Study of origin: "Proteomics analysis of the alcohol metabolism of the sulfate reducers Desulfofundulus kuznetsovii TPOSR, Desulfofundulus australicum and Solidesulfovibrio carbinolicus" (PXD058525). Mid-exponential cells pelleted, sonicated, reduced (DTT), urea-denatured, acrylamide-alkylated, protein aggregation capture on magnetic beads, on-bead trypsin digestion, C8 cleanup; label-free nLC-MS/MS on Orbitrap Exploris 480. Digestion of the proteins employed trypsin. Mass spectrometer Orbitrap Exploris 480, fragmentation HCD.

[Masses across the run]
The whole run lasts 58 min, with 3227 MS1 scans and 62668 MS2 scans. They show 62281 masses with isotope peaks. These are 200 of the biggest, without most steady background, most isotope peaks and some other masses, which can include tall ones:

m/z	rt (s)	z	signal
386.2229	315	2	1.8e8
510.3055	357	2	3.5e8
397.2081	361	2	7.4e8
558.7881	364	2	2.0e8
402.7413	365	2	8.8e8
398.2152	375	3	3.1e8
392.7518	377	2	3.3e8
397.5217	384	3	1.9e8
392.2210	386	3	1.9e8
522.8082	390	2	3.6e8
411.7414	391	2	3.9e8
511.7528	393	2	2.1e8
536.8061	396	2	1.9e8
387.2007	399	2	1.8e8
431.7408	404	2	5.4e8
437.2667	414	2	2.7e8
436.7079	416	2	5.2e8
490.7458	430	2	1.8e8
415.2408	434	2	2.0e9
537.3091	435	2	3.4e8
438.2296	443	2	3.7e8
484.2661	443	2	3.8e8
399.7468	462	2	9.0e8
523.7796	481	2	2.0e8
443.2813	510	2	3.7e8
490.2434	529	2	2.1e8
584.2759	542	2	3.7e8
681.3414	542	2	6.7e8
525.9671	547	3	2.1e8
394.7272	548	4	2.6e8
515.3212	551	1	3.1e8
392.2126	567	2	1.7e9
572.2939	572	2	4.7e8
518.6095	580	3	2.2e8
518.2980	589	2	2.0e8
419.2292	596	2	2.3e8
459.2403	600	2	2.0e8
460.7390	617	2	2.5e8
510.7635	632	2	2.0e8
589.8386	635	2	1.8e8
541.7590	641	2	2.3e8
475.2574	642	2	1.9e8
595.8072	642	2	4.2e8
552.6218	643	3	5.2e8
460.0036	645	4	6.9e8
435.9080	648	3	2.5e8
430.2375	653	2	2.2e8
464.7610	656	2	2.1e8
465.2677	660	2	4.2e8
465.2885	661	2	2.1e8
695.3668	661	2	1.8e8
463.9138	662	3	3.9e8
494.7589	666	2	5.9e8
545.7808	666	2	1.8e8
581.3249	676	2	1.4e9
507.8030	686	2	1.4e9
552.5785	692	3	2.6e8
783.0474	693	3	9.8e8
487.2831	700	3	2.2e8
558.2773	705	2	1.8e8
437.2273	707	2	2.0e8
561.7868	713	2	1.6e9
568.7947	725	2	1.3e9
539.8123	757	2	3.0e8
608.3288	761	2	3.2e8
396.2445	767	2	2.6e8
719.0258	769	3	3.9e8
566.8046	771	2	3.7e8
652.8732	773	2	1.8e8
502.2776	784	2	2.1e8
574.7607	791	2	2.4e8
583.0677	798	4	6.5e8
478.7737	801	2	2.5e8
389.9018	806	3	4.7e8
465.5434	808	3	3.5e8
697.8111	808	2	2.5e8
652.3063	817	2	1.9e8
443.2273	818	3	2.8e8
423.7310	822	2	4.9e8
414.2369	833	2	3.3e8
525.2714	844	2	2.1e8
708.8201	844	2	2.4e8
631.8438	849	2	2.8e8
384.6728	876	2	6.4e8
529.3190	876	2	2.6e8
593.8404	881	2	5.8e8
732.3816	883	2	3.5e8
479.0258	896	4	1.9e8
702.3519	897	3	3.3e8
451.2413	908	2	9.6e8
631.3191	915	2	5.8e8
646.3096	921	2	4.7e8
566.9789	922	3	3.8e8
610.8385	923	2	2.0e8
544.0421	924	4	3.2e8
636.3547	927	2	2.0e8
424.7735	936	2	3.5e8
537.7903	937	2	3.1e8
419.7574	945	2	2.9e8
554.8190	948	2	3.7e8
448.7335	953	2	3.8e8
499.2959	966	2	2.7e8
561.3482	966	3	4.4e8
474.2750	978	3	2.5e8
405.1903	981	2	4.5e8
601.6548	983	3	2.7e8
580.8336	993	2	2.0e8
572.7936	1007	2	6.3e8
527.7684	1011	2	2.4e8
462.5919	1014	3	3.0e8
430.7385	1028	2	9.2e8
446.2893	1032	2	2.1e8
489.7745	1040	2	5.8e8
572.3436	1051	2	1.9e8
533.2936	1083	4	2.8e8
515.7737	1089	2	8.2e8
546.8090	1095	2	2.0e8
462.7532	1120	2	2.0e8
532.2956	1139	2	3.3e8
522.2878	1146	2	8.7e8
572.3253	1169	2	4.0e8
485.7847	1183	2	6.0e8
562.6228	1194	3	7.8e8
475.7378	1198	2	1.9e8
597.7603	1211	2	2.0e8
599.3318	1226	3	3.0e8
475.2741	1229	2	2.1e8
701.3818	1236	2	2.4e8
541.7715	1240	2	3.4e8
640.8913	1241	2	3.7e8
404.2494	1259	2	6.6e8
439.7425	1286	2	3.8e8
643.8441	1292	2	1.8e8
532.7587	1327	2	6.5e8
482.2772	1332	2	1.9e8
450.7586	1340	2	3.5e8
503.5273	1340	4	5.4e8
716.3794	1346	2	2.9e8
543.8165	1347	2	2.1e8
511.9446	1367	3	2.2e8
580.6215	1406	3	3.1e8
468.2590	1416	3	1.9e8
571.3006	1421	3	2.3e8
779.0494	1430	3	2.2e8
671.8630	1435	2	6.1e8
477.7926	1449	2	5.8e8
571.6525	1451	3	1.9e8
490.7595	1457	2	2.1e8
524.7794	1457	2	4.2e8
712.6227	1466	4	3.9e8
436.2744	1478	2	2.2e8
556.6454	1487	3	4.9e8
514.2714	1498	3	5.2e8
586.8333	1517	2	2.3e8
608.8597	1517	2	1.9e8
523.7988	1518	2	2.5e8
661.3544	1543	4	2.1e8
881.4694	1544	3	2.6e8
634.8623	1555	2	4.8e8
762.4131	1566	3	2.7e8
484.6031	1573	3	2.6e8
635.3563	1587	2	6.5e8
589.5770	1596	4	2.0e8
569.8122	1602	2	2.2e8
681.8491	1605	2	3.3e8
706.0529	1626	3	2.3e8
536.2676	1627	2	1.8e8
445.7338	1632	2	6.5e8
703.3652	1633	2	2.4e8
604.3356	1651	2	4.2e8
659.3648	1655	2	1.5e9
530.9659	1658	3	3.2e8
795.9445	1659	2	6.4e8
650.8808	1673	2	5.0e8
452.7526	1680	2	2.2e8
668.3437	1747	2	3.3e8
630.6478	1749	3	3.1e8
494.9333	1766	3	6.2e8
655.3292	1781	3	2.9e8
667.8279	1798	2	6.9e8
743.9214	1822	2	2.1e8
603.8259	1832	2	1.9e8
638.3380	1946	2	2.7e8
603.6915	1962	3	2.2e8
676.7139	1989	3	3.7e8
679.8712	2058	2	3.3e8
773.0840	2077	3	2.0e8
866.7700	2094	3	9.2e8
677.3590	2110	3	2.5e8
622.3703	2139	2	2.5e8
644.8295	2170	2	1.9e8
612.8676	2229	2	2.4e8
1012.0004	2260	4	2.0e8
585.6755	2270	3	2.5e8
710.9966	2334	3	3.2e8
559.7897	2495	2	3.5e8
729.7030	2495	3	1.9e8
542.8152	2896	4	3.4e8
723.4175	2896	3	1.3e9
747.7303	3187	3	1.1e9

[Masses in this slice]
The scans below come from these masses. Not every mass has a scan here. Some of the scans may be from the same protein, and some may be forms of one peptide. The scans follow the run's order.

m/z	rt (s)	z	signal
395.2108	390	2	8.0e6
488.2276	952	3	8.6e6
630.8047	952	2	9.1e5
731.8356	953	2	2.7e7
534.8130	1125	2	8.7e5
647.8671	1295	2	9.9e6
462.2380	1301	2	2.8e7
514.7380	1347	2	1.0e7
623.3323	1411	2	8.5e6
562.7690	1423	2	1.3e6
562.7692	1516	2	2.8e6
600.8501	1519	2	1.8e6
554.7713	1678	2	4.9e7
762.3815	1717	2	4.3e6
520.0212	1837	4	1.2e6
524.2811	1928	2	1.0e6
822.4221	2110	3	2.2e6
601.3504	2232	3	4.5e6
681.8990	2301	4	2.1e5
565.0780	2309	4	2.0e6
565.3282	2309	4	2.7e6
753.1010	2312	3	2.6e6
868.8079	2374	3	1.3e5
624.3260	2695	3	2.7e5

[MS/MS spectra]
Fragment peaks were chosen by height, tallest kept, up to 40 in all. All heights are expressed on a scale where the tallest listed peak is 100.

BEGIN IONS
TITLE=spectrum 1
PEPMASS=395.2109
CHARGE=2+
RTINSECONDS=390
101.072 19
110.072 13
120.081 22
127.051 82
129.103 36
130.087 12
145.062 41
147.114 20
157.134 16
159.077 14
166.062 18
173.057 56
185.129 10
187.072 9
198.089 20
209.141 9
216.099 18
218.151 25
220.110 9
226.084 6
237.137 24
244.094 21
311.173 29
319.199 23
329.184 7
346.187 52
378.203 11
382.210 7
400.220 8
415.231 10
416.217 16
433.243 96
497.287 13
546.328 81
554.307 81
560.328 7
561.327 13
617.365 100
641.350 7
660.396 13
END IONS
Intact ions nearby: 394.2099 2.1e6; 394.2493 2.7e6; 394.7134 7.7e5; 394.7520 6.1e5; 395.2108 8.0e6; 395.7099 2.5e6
Leading candidate: GDALNTAK
Confidence: very high
Fragment assignments: 129.103 is y1-H2O; 130.087 is y1-NH3; 145.062 is a2; 147.114 is y1; 157.134 is int AL-CO; 159.077 is int DA-CO; 173.057 is b2; 185.129 is int AL; 187.072 is int DA; 216.099 is a3; 218.151 is y2; 226.084 is b3-H2O; 244.094 is b3; 311.173 is int LNT-H2O; 319.199 is y3; 329.184 is int LNT; 400.220 is int ALNT; 415.231 is y4-H2O; 416.217 is y4-NH3; 433.243 is y4; 546.328 is y5; 617.365 is y6

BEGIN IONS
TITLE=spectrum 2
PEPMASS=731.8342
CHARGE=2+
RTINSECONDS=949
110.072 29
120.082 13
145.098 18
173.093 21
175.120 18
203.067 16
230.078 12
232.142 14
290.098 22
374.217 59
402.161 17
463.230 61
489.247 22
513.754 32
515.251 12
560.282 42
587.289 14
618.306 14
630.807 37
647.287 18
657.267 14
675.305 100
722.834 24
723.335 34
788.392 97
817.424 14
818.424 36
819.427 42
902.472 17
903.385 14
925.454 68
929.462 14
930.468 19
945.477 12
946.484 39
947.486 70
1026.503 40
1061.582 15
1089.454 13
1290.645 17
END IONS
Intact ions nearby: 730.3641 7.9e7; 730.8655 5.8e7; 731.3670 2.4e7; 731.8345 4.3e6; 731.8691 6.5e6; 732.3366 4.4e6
Leading candidate: SDSFTHLDADGAAR
Confidence: very high
Fragment assignments: 110.072 is H immonium; 120.082 is F immonium; 175.120 is y1; 203.067 is b2; 290.098 is b3; 374.217 is y4; 463.230 is y9 2+; 489.247 is y5; 513.754 is y10 2+; 560.282 is y6; 587.289 is y11 2+; 630.807 is y12 2+; 657.267 is b6-H2O; 675.305 is y7; 722.834 is precursor-H2O 2+; 723.335 is precursor-H2O 2+ M+1; 788.392 is y8; 903.385 is b8; 925.454 is y9; 1026.503 is y10; 1089.454 is b10

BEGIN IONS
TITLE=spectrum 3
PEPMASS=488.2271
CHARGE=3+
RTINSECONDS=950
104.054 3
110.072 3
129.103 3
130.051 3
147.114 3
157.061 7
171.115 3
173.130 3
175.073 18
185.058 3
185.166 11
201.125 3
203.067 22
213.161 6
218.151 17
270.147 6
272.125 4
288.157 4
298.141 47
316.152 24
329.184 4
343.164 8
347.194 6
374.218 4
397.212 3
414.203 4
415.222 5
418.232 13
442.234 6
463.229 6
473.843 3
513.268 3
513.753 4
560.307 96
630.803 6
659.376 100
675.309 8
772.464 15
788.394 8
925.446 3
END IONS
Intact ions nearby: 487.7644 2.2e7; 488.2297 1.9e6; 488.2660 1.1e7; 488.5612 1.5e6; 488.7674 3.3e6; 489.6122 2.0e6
Same neutral mass as scan 2, in a different charge state and at about the same time. Recurring here: that scan's b2, y4, y7, y8, y9, y9 2+, y10 2+ and y12 2+.
Leading candidate: SDSFTHLDADGAAR
Confidence: high
Fragment assignments: 110.072 is H immonium; 175.073 is a2; 185.058 is b2-H2O; 203.067 is b2; 374.218 is y4; 463.229 is y9 2+; 513.753 is y10 2+; 630.803 is y12 2+; 675.309 is y7; 788.394 is y8; 925.446 is y9
Likely co-fragmented peptide: DSIVAAAEAK, charge 2, m/z 487.76; its peaks: 147.114 is y1; 218.151 is y2; 316.152 is b3; 347.194 is y3; 415.222 is b4; 418.232 is y4; 560.307 is y6; 659.376 is y7; 772.464 is y8

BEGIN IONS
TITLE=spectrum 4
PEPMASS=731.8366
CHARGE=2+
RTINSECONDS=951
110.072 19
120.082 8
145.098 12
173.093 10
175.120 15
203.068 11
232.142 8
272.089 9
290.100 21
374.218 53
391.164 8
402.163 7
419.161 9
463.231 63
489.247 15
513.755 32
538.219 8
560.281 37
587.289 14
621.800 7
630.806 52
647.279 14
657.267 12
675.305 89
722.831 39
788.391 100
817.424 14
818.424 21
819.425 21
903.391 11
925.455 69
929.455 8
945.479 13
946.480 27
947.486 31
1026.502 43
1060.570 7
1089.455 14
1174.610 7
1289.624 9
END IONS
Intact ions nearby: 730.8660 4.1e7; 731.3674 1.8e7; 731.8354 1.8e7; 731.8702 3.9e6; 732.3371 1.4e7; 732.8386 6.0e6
The same neutral mass as scan 3, at another charge and at about the same time. The peaks in common include scan 3's b2, y4, y7, y8, y9, y9 2+, y10 2+ and y12 2+.
Leading candidate: SDSFTHLDADGAAR
Confidence: very high
Fragment assignments: 110.072 is H immonium; 120.082 is F immonium; 175.120 is y1; 203.068 is b2; 272.089 is b3-H2O; 290.100 is b3; 374.218 is y4; 419.161 is b4-H2O; 463.231 is y9 2+; 489.247 is y5; 513.755 is y10 2+; 538.219 is b5; 560.281 is y6; 587.289 is y11 2+; 621.800 is y12-H2O 2+; 630.806 is y12 2+; 657.267 is b6-H2O; 675.305 is y7; 722.831 is precursor-H2O 2+; 788.391 is y8; 903.391 is b8; 925.455 is y9; 1026.502 is y10; 1089.455 is b10

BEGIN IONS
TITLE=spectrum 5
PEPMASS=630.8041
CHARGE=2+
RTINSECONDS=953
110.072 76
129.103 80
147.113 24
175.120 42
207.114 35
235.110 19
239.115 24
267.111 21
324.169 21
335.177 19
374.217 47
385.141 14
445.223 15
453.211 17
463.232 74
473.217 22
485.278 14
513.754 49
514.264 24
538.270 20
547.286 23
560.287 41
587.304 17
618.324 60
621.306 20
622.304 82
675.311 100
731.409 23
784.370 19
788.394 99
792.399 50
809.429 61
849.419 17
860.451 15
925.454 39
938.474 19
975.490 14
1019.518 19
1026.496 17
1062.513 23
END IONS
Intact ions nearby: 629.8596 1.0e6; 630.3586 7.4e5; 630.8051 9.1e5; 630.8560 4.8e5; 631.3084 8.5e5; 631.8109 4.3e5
Compared with scan 2, the neutral mass is about 202.06 Da lighter. The two peak together, so the shorter may have broken off the longer in the ion source. The peaks in common include that scan's y4, y6, y7, y8, y9, y9 2+, y10 and y10 2+.
Leading candidate: SFTHLDADGAAR
Confidence: very high
Fragment assignments: 110.072 is H immonium; 175.120 is y1; 207.114 is a2; 235.110 is b2; 239.115 is int TH; 374.217 is y4; 445.223 is a4; 463.232 is y9 2+; 473.217 is b4; 513.754 is y10 2+; 560.287 is y6; 675.311 is y7; 788.394 is y8; 925.454 is y9; 1026.496 is y10

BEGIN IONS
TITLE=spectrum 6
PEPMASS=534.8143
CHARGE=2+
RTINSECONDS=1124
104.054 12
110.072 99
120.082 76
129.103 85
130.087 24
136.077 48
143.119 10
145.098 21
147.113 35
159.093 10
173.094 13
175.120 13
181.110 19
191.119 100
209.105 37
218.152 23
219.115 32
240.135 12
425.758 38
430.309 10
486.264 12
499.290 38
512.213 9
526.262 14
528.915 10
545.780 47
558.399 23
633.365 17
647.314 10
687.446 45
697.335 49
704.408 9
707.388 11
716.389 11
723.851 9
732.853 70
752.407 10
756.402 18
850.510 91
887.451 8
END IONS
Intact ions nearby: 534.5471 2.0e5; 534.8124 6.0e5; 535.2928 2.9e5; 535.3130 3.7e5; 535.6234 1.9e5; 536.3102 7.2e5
Leading candidate: AFYEKLVAK
Confidence: very high
Fragment assignments: 120.082 is F immonium; 129.103 is y1-H2O; 130.087 is y1-NH3; 136.077 is Y immonium; 147.113 is y1; 191.119 is a2; 218.152 is y2; 219.115 is b2; 425.758 is y7 2+; 430.309 is y4; 499.290 is y8 2+; 558.399 is y5; 687.446 is y6; 752.407 is b6; 850.510 is y7

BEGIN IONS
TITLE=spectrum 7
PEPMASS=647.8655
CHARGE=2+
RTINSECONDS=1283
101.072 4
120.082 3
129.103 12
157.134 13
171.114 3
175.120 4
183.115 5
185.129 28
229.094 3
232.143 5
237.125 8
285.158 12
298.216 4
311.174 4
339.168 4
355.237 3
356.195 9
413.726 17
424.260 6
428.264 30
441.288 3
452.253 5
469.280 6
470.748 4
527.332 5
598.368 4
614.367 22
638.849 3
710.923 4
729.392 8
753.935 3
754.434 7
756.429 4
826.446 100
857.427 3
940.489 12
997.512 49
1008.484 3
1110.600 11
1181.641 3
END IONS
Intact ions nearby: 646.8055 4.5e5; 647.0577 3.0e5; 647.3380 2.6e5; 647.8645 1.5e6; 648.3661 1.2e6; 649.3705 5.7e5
Leading candidate: IAIGNPDSVPVGR
Confidence: very high
Fragment assignments: 157.134 is a2; 171.114 is int IG; 175.120 is y1; 185.129 is b2; 232.143 is y2; 285.158 is int IGN; 298.216 is b3; 355.237 is b4; 356.195 is y7-H2O 2+; 413.726 is y8 2+; 428.264 is y4; 452.253 is b5-NH3; 469.280 is b5; 470.748 is y9 2+; 527.332 is y5; 614.367 is y6; 729.392 is y7; 826.446 is y8; 940.489 is y9; 997.512 is y10; 1110.600 is y11; 1181.641 is y12

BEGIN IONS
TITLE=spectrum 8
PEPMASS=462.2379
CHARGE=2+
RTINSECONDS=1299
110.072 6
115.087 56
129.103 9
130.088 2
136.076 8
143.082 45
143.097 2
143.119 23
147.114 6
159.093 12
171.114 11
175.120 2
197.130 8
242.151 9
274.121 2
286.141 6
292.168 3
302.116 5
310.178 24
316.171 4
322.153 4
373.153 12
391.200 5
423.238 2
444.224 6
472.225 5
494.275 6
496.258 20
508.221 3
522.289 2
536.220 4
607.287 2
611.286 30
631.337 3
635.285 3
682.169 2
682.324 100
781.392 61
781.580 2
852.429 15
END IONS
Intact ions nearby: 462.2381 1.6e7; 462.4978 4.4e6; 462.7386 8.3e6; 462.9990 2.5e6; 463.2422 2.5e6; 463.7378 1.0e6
Leading candidate: AAVADWYK
Confidence: very high
Fragment assignments: 115.087 is a2; 129.103 is y1-H2O; 130.088 is y1-NH3; 136.076 is Y immonium; 143.082 is b2; 143.119 is int AV-CO; 147.114 is y1; 159.093 is W immonium; 171.114 is int AV; 242.151 is b3; 274.121 is int DW-CO; 286.141 is int VAD; 292.168 is y2-H2O; 302.116 is int DW; 310.178 is y2; 373.153 is int ADW; 391.200 is y6 2+; 472.225 is int VADW; 496.258 is y3; 536.220 is int ADWY; 611.286 is y4; 682.324 is y5; 781.392 is y6; 852.429 is y7

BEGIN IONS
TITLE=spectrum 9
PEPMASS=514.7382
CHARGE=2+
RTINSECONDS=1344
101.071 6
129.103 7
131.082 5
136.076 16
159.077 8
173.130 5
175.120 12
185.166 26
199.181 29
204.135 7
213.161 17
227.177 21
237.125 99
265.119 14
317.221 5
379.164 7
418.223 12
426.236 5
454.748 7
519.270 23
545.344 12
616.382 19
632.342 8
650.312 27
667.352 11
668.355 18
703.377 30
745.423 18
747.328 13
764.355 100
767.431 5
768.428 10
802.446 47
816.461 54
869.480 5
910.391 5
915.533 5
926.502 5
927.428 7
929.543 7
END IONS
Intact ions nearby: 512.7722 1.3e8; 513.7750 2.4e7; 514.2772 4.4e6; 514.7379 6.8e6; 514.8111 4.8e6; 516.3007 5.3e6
Leading candidate: TYNMTGWR
Confidence: very high
Fragment assignments: 131.082 is int TG-CO; 136.076 is Y immonium; 159.077 is int TG; 175.120 is y1; 237.125 is a2; 265.119 is b2; 379.164 is b3; 418.223 is y3; 519.270 is y4; 650.312 is y5; 747.328 is y6-NH3; 764.355 is y6; 910.391 is y7-NH3; 927.428 is y7

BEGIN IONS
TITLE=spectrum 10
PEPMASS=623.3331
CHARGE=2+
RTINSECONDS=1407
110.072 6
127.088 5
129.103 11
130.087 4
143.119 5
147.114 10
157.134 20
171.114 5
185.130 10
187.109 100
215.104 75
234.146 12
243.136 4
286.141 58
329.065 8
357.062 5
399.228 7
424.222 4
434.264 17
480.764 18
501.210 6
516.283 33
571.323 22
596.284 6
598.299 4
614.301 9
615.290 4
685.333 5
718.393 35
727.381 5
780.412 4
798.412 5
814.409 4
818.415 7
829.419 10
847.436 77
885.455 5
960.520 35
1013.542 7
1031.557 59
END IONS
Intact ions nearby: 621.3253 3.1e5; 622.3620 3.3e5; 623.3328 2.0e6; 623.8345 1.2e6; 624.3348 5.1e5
Leading candidate: DVAIEFHSLSK
Confidence: very high
Fragment assignments: 110.072 is H immonium; 129.103 is y1-H2O; 130.087 is y1-NH3; 143.119 is int VA-CO; 147.114 is y1; 157.134 is int AI-CO; 171.114 is int VA; 185.130 is int AI; 187.109 is a2; 215.104 is b2; 234.146 is y2; 243.136 is int IE; 286.141 is b3; 399.228 is b4; 424.222 is y7 2+; 434.264 is y4; 480.764 is y8 2+; 501.210 is int EFHS; 516.283 is y9 2+; 571.323 is y5; 718.393 is y6; 829.419 is y7-H2O; 847.436 is y7; 960.520 is y8; 1013.542 is y9-H2O; 1031.557 is y9

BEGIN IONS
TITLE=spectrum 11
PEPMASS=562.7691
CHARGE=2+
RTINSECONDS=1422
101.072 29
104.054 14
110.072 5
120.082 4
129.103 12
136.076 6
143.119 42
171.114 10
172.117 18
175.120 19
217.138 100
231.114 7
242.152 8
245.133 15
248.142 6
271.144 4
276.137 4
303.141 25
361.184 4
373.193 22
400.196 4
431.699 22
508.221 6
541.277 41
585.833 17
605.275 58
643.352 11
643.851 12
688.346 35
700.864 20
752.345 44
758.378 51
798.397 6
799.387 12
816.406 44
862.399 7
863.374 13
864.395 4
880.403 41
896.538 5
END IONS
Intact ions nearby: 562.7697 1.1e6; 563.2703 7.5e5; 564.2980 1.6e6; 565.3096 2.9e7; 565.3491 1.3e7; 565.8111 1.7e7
Leading candidate: MIQFPM(+15.99)ADR
Confidence: very high
Fragment assignments: 101.072 is Q immonium; 104.054 is M immonium; 120.082 is F immonium; 175.120 is y1; 217.138 is a2; 242.152 is int IQ; 245.133 is b2; 248.142 is int QF-CO; 271.144 is y5-CH4SO 2+; 276.137 is int QF; 303.141 is y5 2+; 361.184 is y3; 373.193 is b3; 431.699 is y7-H2O 2+; 508.221 is y4; 541.277 is y5-CH4SO; 605.275 is y5; 688.346 is y6-CH4SO; 752.345 is y6; 816.406 is y7-CH4SO; 862.399 is y7-H2O; 863.374 is y7-NH3; 880.403 is y7

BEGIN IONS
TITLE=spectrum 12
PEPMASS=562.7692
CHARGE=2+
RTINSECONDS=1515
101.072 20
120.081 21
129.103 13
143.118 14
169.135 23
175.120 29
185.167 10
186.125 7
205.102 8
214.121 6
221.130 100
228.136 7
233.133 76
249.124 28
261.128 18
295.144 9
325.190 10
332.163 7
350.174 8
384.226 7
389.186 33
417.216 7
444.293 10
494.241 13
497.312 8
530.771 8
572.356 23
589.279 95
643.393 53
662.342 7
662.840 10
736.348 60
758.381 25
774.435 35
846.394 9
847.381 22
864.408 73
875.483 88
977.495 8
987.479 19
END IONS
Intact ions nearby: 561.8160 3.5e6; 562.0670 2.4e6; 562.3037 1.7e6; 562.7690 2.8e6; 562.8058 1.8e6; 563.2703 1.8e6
Leading candidate: M(+15.99)IQFPMADR
Confidence: very high
Fragment assignments: 101.072 is Q immonium; 120.081 is F immonium; 175.120 is y1; 233.133 is a2; 261.128 is b2; 295.144 is y5 2+; 325.190 is b3-CH4SO; 389.186 is b3; 530.771 is precursor-CH4SO 2+; 589.279 is y5; 736.348 is y6; 846.394 is y7-H2O; 847.381 is y7-NH3; 864.408 is y7; 977.495 is y8

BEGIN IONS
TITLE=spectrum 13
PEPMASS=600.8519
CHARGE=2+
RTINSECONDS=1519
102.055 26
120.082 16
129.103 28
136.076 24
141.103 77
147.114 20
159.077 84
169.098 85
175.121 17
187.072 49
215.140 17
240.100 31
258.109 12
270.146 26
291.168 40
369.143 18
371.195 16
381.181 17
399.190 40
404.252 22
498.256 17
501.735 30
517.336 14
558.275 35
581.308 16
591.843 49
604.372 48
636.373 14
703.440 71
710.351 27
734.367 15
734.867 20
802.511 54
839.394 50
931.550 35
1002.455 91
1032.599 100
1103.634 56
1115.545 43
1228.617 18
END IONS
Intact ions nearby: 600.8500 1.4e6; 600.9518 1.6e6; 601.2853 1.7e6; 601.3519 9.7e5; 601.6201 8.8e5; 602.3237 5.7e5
Leading candidate: PATEVVSLIGSK
Confidence: very high
Fragment assignments: 102.055 is E immonium; 129.103 is y1-H2O; 141.103 is a2; 147.114 is y1; 169.098 is b2; 270.146 is b3; 291.168 is y3; 371.195 is a4; 381.181 is b4-H2O; 399.190 is b4; 404.252 is y4; 498.256 is b5; 517.336 is y5; 591.843 is precursor-H2O 2+; 604.372 is y6; 703.440 is y7; 802.511 is y8; 931.550 is y9; 1032.599 is y10; 1103.634 is y11

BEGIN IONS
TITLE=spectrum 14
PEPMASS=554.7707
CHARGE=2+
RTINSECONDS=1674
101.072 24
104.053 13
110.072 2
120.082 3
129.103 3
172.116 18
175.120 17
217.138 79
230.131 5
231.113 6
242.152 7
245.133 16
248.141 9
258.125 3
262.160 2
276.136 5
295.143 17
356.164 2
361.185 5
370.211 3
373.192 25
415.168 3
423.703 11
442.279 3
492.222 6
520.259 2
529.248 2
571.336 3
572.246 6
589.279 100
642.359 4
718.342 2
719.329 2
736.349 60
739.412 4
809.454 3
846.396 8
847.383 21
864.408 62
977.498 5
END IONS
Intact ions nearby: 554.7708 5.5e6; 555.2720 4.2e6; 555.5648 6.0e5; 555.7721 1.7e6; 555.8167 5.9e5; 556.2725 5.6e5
Compared with scan 11, the neutral mass is about 16.00 Da lighter. The peaks in common include scan 11's b2, b3, y1 and y3. Moved by the same mass, divided by the ion's charge: scan 11's y4 to 492.222, y5 to 589.279, y5 2+ to 295.143, y6 to 736.349, y7 to 864.408.
Leading candidate: MIQFPMADR
Confidence: very high
Fragment assignments: 101.072 is Q immonium; 104.053 is M immonium; 120.082 is F immonium; 175.120 is y1; 217.138 is a2; 242.152 is int IQ; 245.133 is b2; 248.141 is int QF-CO; 276.136 is int QF; 295.143 is y5 2+; 356.164 is b3-NH3; 361.185 is y3; 373.192 is b3; 415.168 is int PMAD; 423.703 is y7-H2O 2+; 492.222 is y4; 520.259 is b4; 589.279 is y5; 718.342 is y6-H2O; 719.329 is y6-NH3; 736.349 is y6; 846.396 is y7-H2O; 847.383 is y7-NH3; 864.408 is y7; 977.498 is y8
Likely co-fragmented peptide: TSSGIHILLPAEVAPR, charge 3, m/z 554.32; its peaks: 442.279 is y4; 642.359 is y6; 739.412 is y7; 809.454 is b8

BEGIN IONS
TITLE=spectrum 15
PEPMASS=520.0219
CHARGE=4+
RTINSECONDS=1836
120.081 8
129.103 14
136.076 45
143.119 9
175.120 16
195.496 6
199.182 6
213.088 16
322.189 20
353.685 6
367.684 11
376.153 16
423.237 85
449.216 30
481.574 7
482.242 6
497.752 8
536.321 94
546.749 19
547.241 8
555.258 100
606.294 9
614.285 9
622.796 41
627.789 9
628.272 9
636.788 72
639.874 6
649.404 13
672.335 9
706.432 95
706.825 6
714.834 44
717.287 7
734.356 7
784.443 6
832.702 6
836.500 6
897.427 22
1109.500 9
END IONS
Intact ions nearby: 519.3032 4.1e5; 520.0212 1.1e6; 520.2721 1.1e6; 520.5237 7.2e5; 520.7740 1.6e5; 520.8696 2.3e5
Leading candidate: KPENHQYPDYVGLLTFR
Confidence: very high
Fragment assignments: 120.081 is F immonium; 136.076 is Y immonium; 175.120 is y1; 213.088 is int PD; 322.189 is y2; 367.684 is b6 2+; 376.153 is int YPD; 423.237 is y3; 449.216 is b7 2+; 536.321 is y4; 546.749 is b9-NH3 2+; 555.258 is b9 2+; 606.294 is b5; 627.789 is b10-H2O 2+; 628.272 is b10-NH3 2+; 636.788 is b10 2+; 649.404 is y5; 706.432 is y6; 714.834 is b12 2+; 734.356 is b6; 897.427 is b7; 1109.500 is b9

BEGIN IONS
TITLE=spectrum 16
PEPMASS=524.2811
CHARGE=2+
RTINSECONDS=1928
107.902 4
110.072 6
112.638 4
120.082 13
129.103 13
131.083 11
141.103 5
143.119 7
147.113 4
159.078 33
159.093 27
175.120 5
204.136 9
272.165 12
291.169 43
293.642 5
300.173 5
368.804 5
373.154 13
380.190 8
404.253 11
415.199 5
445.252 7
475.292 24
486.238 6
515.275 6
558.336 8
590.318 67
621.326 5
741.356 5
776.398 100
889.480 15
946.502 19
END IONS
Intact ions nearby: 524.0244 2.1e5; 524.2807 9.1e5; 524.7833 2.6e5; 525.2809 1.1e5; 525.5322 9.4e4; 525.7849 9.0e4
Leading candidate: TGLWDAISGK
Confidence: very high
Fragment assignments: 129.103 is y1-H2O; 131.083 is a2; 147.113 is y1; 159.078 is b2; 159.093 is W immonium; 204.136 is y2; 272.165 is b3; 291.169 is y3; 300.173 is int LW; 373.154 is int WDA; 380.190 is y7-NH3 2+; 404.253 is y4; 415.199 is int LWD; 445.252 is y8 2+; 475.292 is y5; 486.238 is int LWDA; 515.275 is precursor-H2O 2+; 590.318 is y6; 776.398 is y7; 889.480 is y8; 946.502 is y9

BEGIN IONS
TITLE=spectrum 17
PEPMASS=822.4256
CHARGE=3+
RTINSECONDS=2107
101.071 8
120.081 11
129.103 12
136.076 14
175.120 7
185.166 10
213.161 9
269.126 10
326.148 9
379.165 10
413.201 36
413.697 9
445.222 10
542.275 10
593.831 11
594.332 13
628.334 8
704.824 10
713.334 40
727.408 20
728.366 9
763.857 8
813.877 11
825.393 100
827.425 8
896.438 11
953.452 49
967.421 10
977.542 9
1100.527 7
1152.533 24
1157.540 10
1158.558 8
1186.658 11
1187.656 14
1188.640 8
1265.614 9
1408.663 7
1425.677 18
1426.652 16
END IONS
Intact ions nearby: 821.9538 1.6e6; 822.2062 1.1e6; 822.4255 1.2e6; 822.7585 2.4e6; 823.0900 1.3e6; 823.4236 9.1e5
Leading candidate: VLQETGVVLTPGNGFGAPGEGYFR
Confidence: very high
Fragment assignments: 101.071 is Q immonium; 120.081 is F immonium; 136.076 is Y immonium; 175.120 is y1; 185.166 is a2; 213.161 is b2; 269.126 is int PGN; 326.148 is int PGNG; 413.201 is y7 2+; 542.275 is y4; 628.334 is b6; 704.824 is y14-NH3 2+; 713.334 is y14 2+; 727.408 is b7; 763.857 is y15 2+; 825.393 is y7; 896.438 is y8; 953.452 is y9; 1100.527 is y10; 1157.540 is y11; 1425.677 is y14

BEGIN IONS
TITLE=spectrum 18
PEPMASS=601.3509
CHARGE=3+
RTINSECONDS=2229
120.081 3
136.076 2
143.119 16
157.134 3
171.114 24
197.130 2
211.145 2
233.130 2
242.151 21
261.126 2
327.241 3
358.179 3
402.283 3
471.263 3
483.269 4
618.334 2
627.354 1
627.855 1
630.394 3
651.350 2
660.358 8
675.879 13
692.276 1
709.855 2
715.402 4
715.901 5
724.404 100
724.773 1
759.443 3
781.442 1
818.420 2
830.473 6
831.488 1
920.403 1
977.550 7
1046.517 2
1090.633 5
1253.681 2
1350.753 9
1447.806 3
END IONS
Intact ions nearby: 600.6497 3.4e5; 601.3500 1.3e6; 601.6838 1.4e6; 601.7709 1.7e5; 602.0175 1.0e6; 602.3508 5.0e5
Leading candidate: VAALPPYLFAEIDRVK
Confidence: very high
Fragment assignments: 120.081 is F immonium; 136.076 is Y immonium; 143.119 is a2; 171.114 is b2; 211.145 is int LP; 233.130 is int PY-CO; 242.151 is b3; 261.126 is int PY; 358.179 is int PPY; 402.283 is y3; 471.263 is int LPPY; 618.334 is int PPYLF; 627.354 is y10 2+; 627.855 is y10 2+ M+1; 630.394 is y5; 675.879 is y11 2+; 715.402 is y12-H2O 2+; 715.901 is y12-NH3 2+; 724.404 is y12 2+; 759.443 is y6; 830.473 is y7; 977.550 is y8; 1090.633 is y9; 1350.753 is y11; 1447.806 is y12

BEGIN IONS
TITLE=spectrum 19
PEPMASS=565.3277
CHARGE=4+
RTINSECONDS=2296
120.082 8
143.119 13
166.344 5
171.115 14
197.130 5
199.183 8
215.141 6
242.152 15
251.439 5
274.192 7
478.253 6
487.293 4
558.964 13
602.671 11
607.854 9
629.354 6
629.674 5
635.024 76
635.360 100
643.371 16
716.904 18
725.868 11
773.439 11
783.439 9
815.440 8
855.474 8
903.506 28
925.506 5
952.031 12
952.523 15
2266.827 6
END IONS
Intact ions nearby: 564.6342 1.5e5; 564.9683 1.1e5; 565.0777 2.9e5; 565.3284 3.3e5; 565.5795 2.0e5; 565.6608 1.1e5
Leading candidate: VAALPPYLFAEIDRVKAEVR at M+1
Confidence: high
Fragment assignments: 120.082 is F immonium; 143.119 is a2; 171.115 is b2; 242.152 is b3; 274.192 is y2; 602.671 is y15 3+; 607.854 is y10 2+; 635.024 is y16 3+; 635.360 is y16 3+ M+1; 643.371 is y11 2+; 716.904 is y12 2+; 773.439 is y13 2+; 903.506 is y15 2+; 952.031 is y16 2+

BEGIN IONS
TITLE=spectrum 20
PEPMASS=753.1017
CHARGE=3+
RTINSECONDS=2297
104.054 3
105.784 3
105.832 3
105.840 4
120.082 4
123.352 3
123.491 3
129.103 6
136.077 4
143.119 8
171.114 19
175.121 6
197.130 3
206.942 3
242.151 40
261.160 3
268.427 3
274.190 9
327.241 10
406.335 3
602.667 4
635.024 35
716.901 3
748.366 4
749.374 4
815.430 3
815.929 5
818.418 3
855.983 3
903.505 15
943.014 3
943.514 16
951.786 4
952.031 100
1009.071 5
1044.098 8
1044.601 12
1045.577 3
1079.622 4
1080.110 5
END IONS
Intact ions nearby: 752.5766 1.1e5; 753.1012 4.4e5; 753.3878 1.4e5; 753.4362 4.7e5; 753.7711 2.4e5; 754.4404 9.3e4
Compared with scan 18, the neutral mass is about 455.25 Da heavier. Recurring here: scan 18's b2 and b3. Shifted by that mass, divided by the ion's charge: that scan's y11 2+ to 903.505 (y15 2+ here), y12 2+ to 952.031 (y16 2+ here).
Leading candidate: VAALPPYLFAEIDRVKAEVR
Confidence: high
Fragment assignments: 120.082 is F immonium; 136.077 is Y immonium; 143.119 is a2; 171.114 is b2; 175.121 is y1; 242.151 is b3; 261.160 is int LF; 274.190 is y2; 716.901 is y12 2+; 903.505 is y15 2+; 943.014 is y16-H2O 2+; 943.514 is y16-NH3 2+; 952.031 is y16 2+; 1044.098 is y18 2+; 1044.601 is y18 2+ M+1; 1079.622 is y19 2+

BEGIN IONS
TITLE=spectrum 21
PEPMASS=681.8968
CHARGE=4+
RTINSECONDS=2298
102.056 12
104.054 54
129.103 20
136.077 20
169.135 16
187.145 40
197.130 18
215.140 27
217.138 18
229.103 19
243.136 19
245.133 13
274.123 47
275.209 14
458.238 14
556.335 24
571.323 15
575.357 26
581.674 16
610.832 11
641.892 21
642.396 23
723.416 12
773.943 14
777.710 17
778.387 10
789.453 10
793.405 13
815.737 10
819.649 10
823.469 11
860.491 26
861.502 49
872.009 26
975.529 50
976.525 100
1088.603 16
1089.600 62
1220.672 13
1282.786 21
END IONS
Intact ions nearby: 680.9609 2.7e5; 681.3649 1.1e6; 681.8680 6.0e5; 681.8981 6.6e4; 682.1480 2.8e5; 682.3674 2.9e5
Leading candidate: TLLEVPVETPVTYPIAVLEAAKDKK
Confidence: high
Fragment assignments: 102.056 is E immonium; 129.103 is y1-H2O; 136.077 is Y immonium; 187.145 is a2; 197.130 is y5 3+; 215.140 is b2; 275.209 is y2; 556.335 is b5; 581.674 is y16 3+; 641.892 is y12 2+; 642.396 is y6-H2O; 723.416 is y13 2+; 773.943 is y14 2+; 789.453 is y7; 823.469 is y15 2+; 872.009 is y16 2+; 1282.786 is y12
Likely co-fragmented peptide: AAMLDGDLPAFLK, charge 2, m/z 681.36; its peaks: 274.123 is b3; 575.357 is y5; 860.491 is y8; 1088.603 is y10

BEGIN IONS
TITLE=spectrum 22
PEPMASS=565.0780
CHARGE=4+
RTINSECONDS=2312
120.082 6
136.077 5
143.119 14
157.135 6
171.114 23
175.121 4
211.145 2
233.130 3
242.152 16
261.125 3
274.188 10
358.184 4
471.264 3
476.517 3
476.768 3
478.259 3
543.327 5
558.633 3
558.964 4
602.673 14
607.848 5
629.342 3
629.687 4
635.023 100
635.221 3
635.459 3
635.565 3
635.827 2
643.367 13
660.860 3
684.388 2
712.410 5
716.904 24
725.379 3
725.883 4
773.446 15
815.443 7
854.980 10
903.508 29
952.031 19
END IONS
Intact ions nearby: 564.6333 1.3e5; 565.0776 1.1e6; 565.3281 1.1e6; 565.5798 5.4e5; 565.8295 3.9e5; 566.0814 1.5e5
Same neutral mass as scan 20, in a different charge state and at about the same time. Shared peaks include that scan's b2, b3, y1, y2, y12 2+, y15 2+ and y16 2+.
Leading candidate: VAALPPYLFAEIDRVKAEVR
Confidence: very high
Fragment assignments: 120.082 is F immonium; 136.077 is Y immonium; 143.119 is a2; 171.114 is b2; 175.121 is y1; 211.145 is int LP; 233.130 is int PY-CO; 242.152 is b3; 261.125 is int PY; 274.188 is y2; 471.264 is int LPPY; 543.327 is y9 2+; 602.673 is y15 3+; 607.848 is y10 2+; 635.023 is y16 3+; 643.367 is y11 2+; 712.410 is b7; 716.904 is y12 2+; 773.446 is y13 2+; 854.980 is y14 2+; 903.508 is y15 2+; 952.031 is y16 2+

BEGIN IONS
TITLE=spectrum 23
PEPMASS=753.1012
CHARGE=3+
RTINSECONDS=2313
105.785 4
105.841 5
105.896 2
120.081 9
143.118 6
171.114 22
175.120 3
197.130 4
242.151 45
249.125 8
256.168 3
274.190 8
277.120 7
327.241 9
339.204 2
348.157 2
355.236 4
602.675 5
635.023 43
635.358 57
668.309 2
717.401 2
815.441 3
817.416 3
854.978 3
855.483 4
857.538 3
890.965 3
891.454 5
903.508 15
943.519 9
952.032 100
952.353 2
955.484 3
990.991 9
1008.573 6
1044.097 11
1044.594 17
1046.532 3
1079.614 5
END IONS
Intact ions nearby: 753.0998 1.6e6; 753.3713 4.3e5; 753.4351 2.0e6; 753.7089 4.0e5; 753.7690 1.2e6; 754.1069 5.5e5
Same neutral mass as scan 22, at another charge and at about the same time. The peaks in common include scan 22's b2, b3, y1, y2, y14 2+, y15 2+ and y16 2+.
Leading candidate: VAALPPYLFAEIDRVKAEVR
Confidence: high
Fragment assignments: 120.081 is F immonium; 143.118 is a2; 171.114 is b2; 175.120 is y1; 242.151 is b3; 256.168 is int AAL; 274.190 is y2; 327.241 is a4; 348.157 is int FAE; 355.236 is b4; 854.978 is y14 2+; 855.483 is y14 2+ M+1; 857.538 is y7; 903.508 is y15 2+; 943.519 is y16-NH3 2+; 952.032 is y16 2+; 1008.573 is y17 2+; 1044.097 is y18 2+; 1044.594 is y18 2+ M+1; 1079.614 is y19 2+

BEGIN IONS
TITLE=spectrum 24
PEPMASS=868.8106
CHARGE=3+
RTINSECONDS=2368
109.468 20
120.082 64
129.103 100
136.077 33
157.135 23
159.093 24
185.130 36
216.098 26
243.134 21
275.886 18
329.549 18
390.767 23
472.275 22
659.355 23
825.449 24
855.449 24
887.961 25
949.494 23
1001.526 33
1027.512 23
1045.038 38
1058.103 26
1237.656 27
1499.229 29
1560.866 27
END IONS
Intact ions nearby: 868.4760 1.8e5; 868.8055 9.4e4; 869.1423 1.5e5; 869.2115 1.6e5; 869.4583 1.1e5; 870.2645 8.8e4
Leading candidate: no reliable match

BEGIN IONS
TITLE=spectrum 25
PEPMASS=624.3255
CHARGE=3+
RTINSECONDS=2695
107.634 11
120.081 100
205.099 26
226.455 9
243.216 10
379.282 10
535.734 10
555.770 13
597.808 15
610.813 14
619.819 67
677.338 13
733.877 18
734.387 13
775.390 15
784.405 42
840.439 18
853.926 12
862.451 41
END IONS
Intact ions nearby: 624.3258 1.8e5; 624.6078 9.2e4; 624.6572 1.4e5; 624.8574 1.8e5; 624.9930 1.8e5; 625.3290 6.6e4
Leading candidate: FGVTLDPATEVVSLIGSK with a calcium ion in place of two protons (+37.947 Da) (unlocalised)
Confidence: low
Fragment assignments: 120.081 is F immonium; 205.099 is b2; 610.813 is y12-H2O 2+; 619.819 is y12 2+; 677.338 is y13 2+; 733.877 is y14 2+; 775.390 is y15-H2O 2+; 784.405 is y15 2+; 862.451 is y17 2+

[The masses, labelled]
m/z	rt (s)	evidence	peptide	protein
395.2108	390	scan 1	GDALNTAK	moaC
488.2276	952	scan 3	SDSFTHLDADGAAR	moaC
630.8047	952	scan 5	SFTHLDADGAAR	moaC
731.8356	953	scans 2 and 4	SDSFTHLDADGAAR	moaC
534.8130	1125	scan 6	AFYEKLVAK	Aminotransferase (A0A4V0YQV7)
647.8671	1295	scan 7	IAIGNPDSVPVGR	modA
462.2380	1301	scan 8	AAVADWYK	Aminotransferase (A0A4V0YQV7)
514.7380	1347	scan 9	TYNMTGWR	Aminotransferase (A0A4V0YQV7)
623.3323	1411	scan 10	DVAIEFHSLSK	Aminotransferase (A0A4V0YQV7)
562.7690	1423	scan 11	MIQFPM(+15.99)ADR	Aminotransferase (A0A4V0YQV7)
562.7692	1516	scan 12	M(+15.99)IQFPMADR	Aminotransferase (A0A4V0YQV7)
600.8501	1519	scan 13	PATEVVSLIGSK	Aminotransferase (A0A4V0YQV7)
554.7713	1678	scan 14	MIQFPMADR	Aminotransferase (A0A4V0YQV7)
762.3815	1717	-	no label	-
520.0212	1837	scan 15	KPENHQYPDYVGLLTFR	Aminotransferase (A0A4V0YQV7)
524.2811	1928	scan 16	TGLWDAISGK	modA
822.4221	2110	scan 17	VLQETGVVLTPGNGFGAPGEGYFR	Aminotransferase (A0A4V0YQV7)
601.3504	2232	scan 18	VAALPPYLFAEIDRVK	Aminotransferase (A0A4V0YQV7)
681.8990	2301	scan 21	TLLEVPVETPVTYPIAVLEAAKDKK	modA
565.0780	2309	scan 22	VAALPPYLFAEIDRVKAEVR	Aminotransferase (A0A4V0YQV7)
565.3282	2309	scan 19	VAALPPYLFAEIDRVKAEVR at M+1	Aminotransferase (A0A4V0YQV7)
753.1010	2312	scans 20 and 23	VAALPPYLFAEIDRVKAEVR	Aminotransferase (A0A4V0YQV7)
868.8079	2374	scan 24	no label	-
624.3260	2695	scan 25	FGVTLDPATEVVSLIGSK, carrying a calcium ion in place of two protons (+37.947 Da) at an undetermined site (only a guess)	Aminotransferase (A0A4V0YQV7), if the peptide is right

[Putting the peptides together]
- Scans 1, 2, 3, 4 and 5: 3 peptides of Cyclic pyranopterin monophosphate synthase (moaC, A0A4P6I108, Solidesulfovibrio carbinolicus). These scans cover residues 2-15 and 53-60 of its 170 residues.
- Scans 6, 8, 9, 10, 11, 12, 13, 14, 15, 17, 18, 19, 20, 22 and 23: 10 peptides of Aminotransferase (C3Y92_10570, A0A4V0YQV7, Solidesulfovibrio carbinolicus). These scans cover residues 1-29, 61-85, 94-105, 188-196, 232-250 and 345-368 of its 388 residues. Scan 25 may belong here too.
- Scans 7, 16 and 21: 3 peptides of Molybdate ABC transporter substrate-binding protein (modA, A0A4P6I0C9, Solidesulfovibrio carbinolicus). These scans cover residues 130-142, 151-160 and 198-222 of its 248 residues.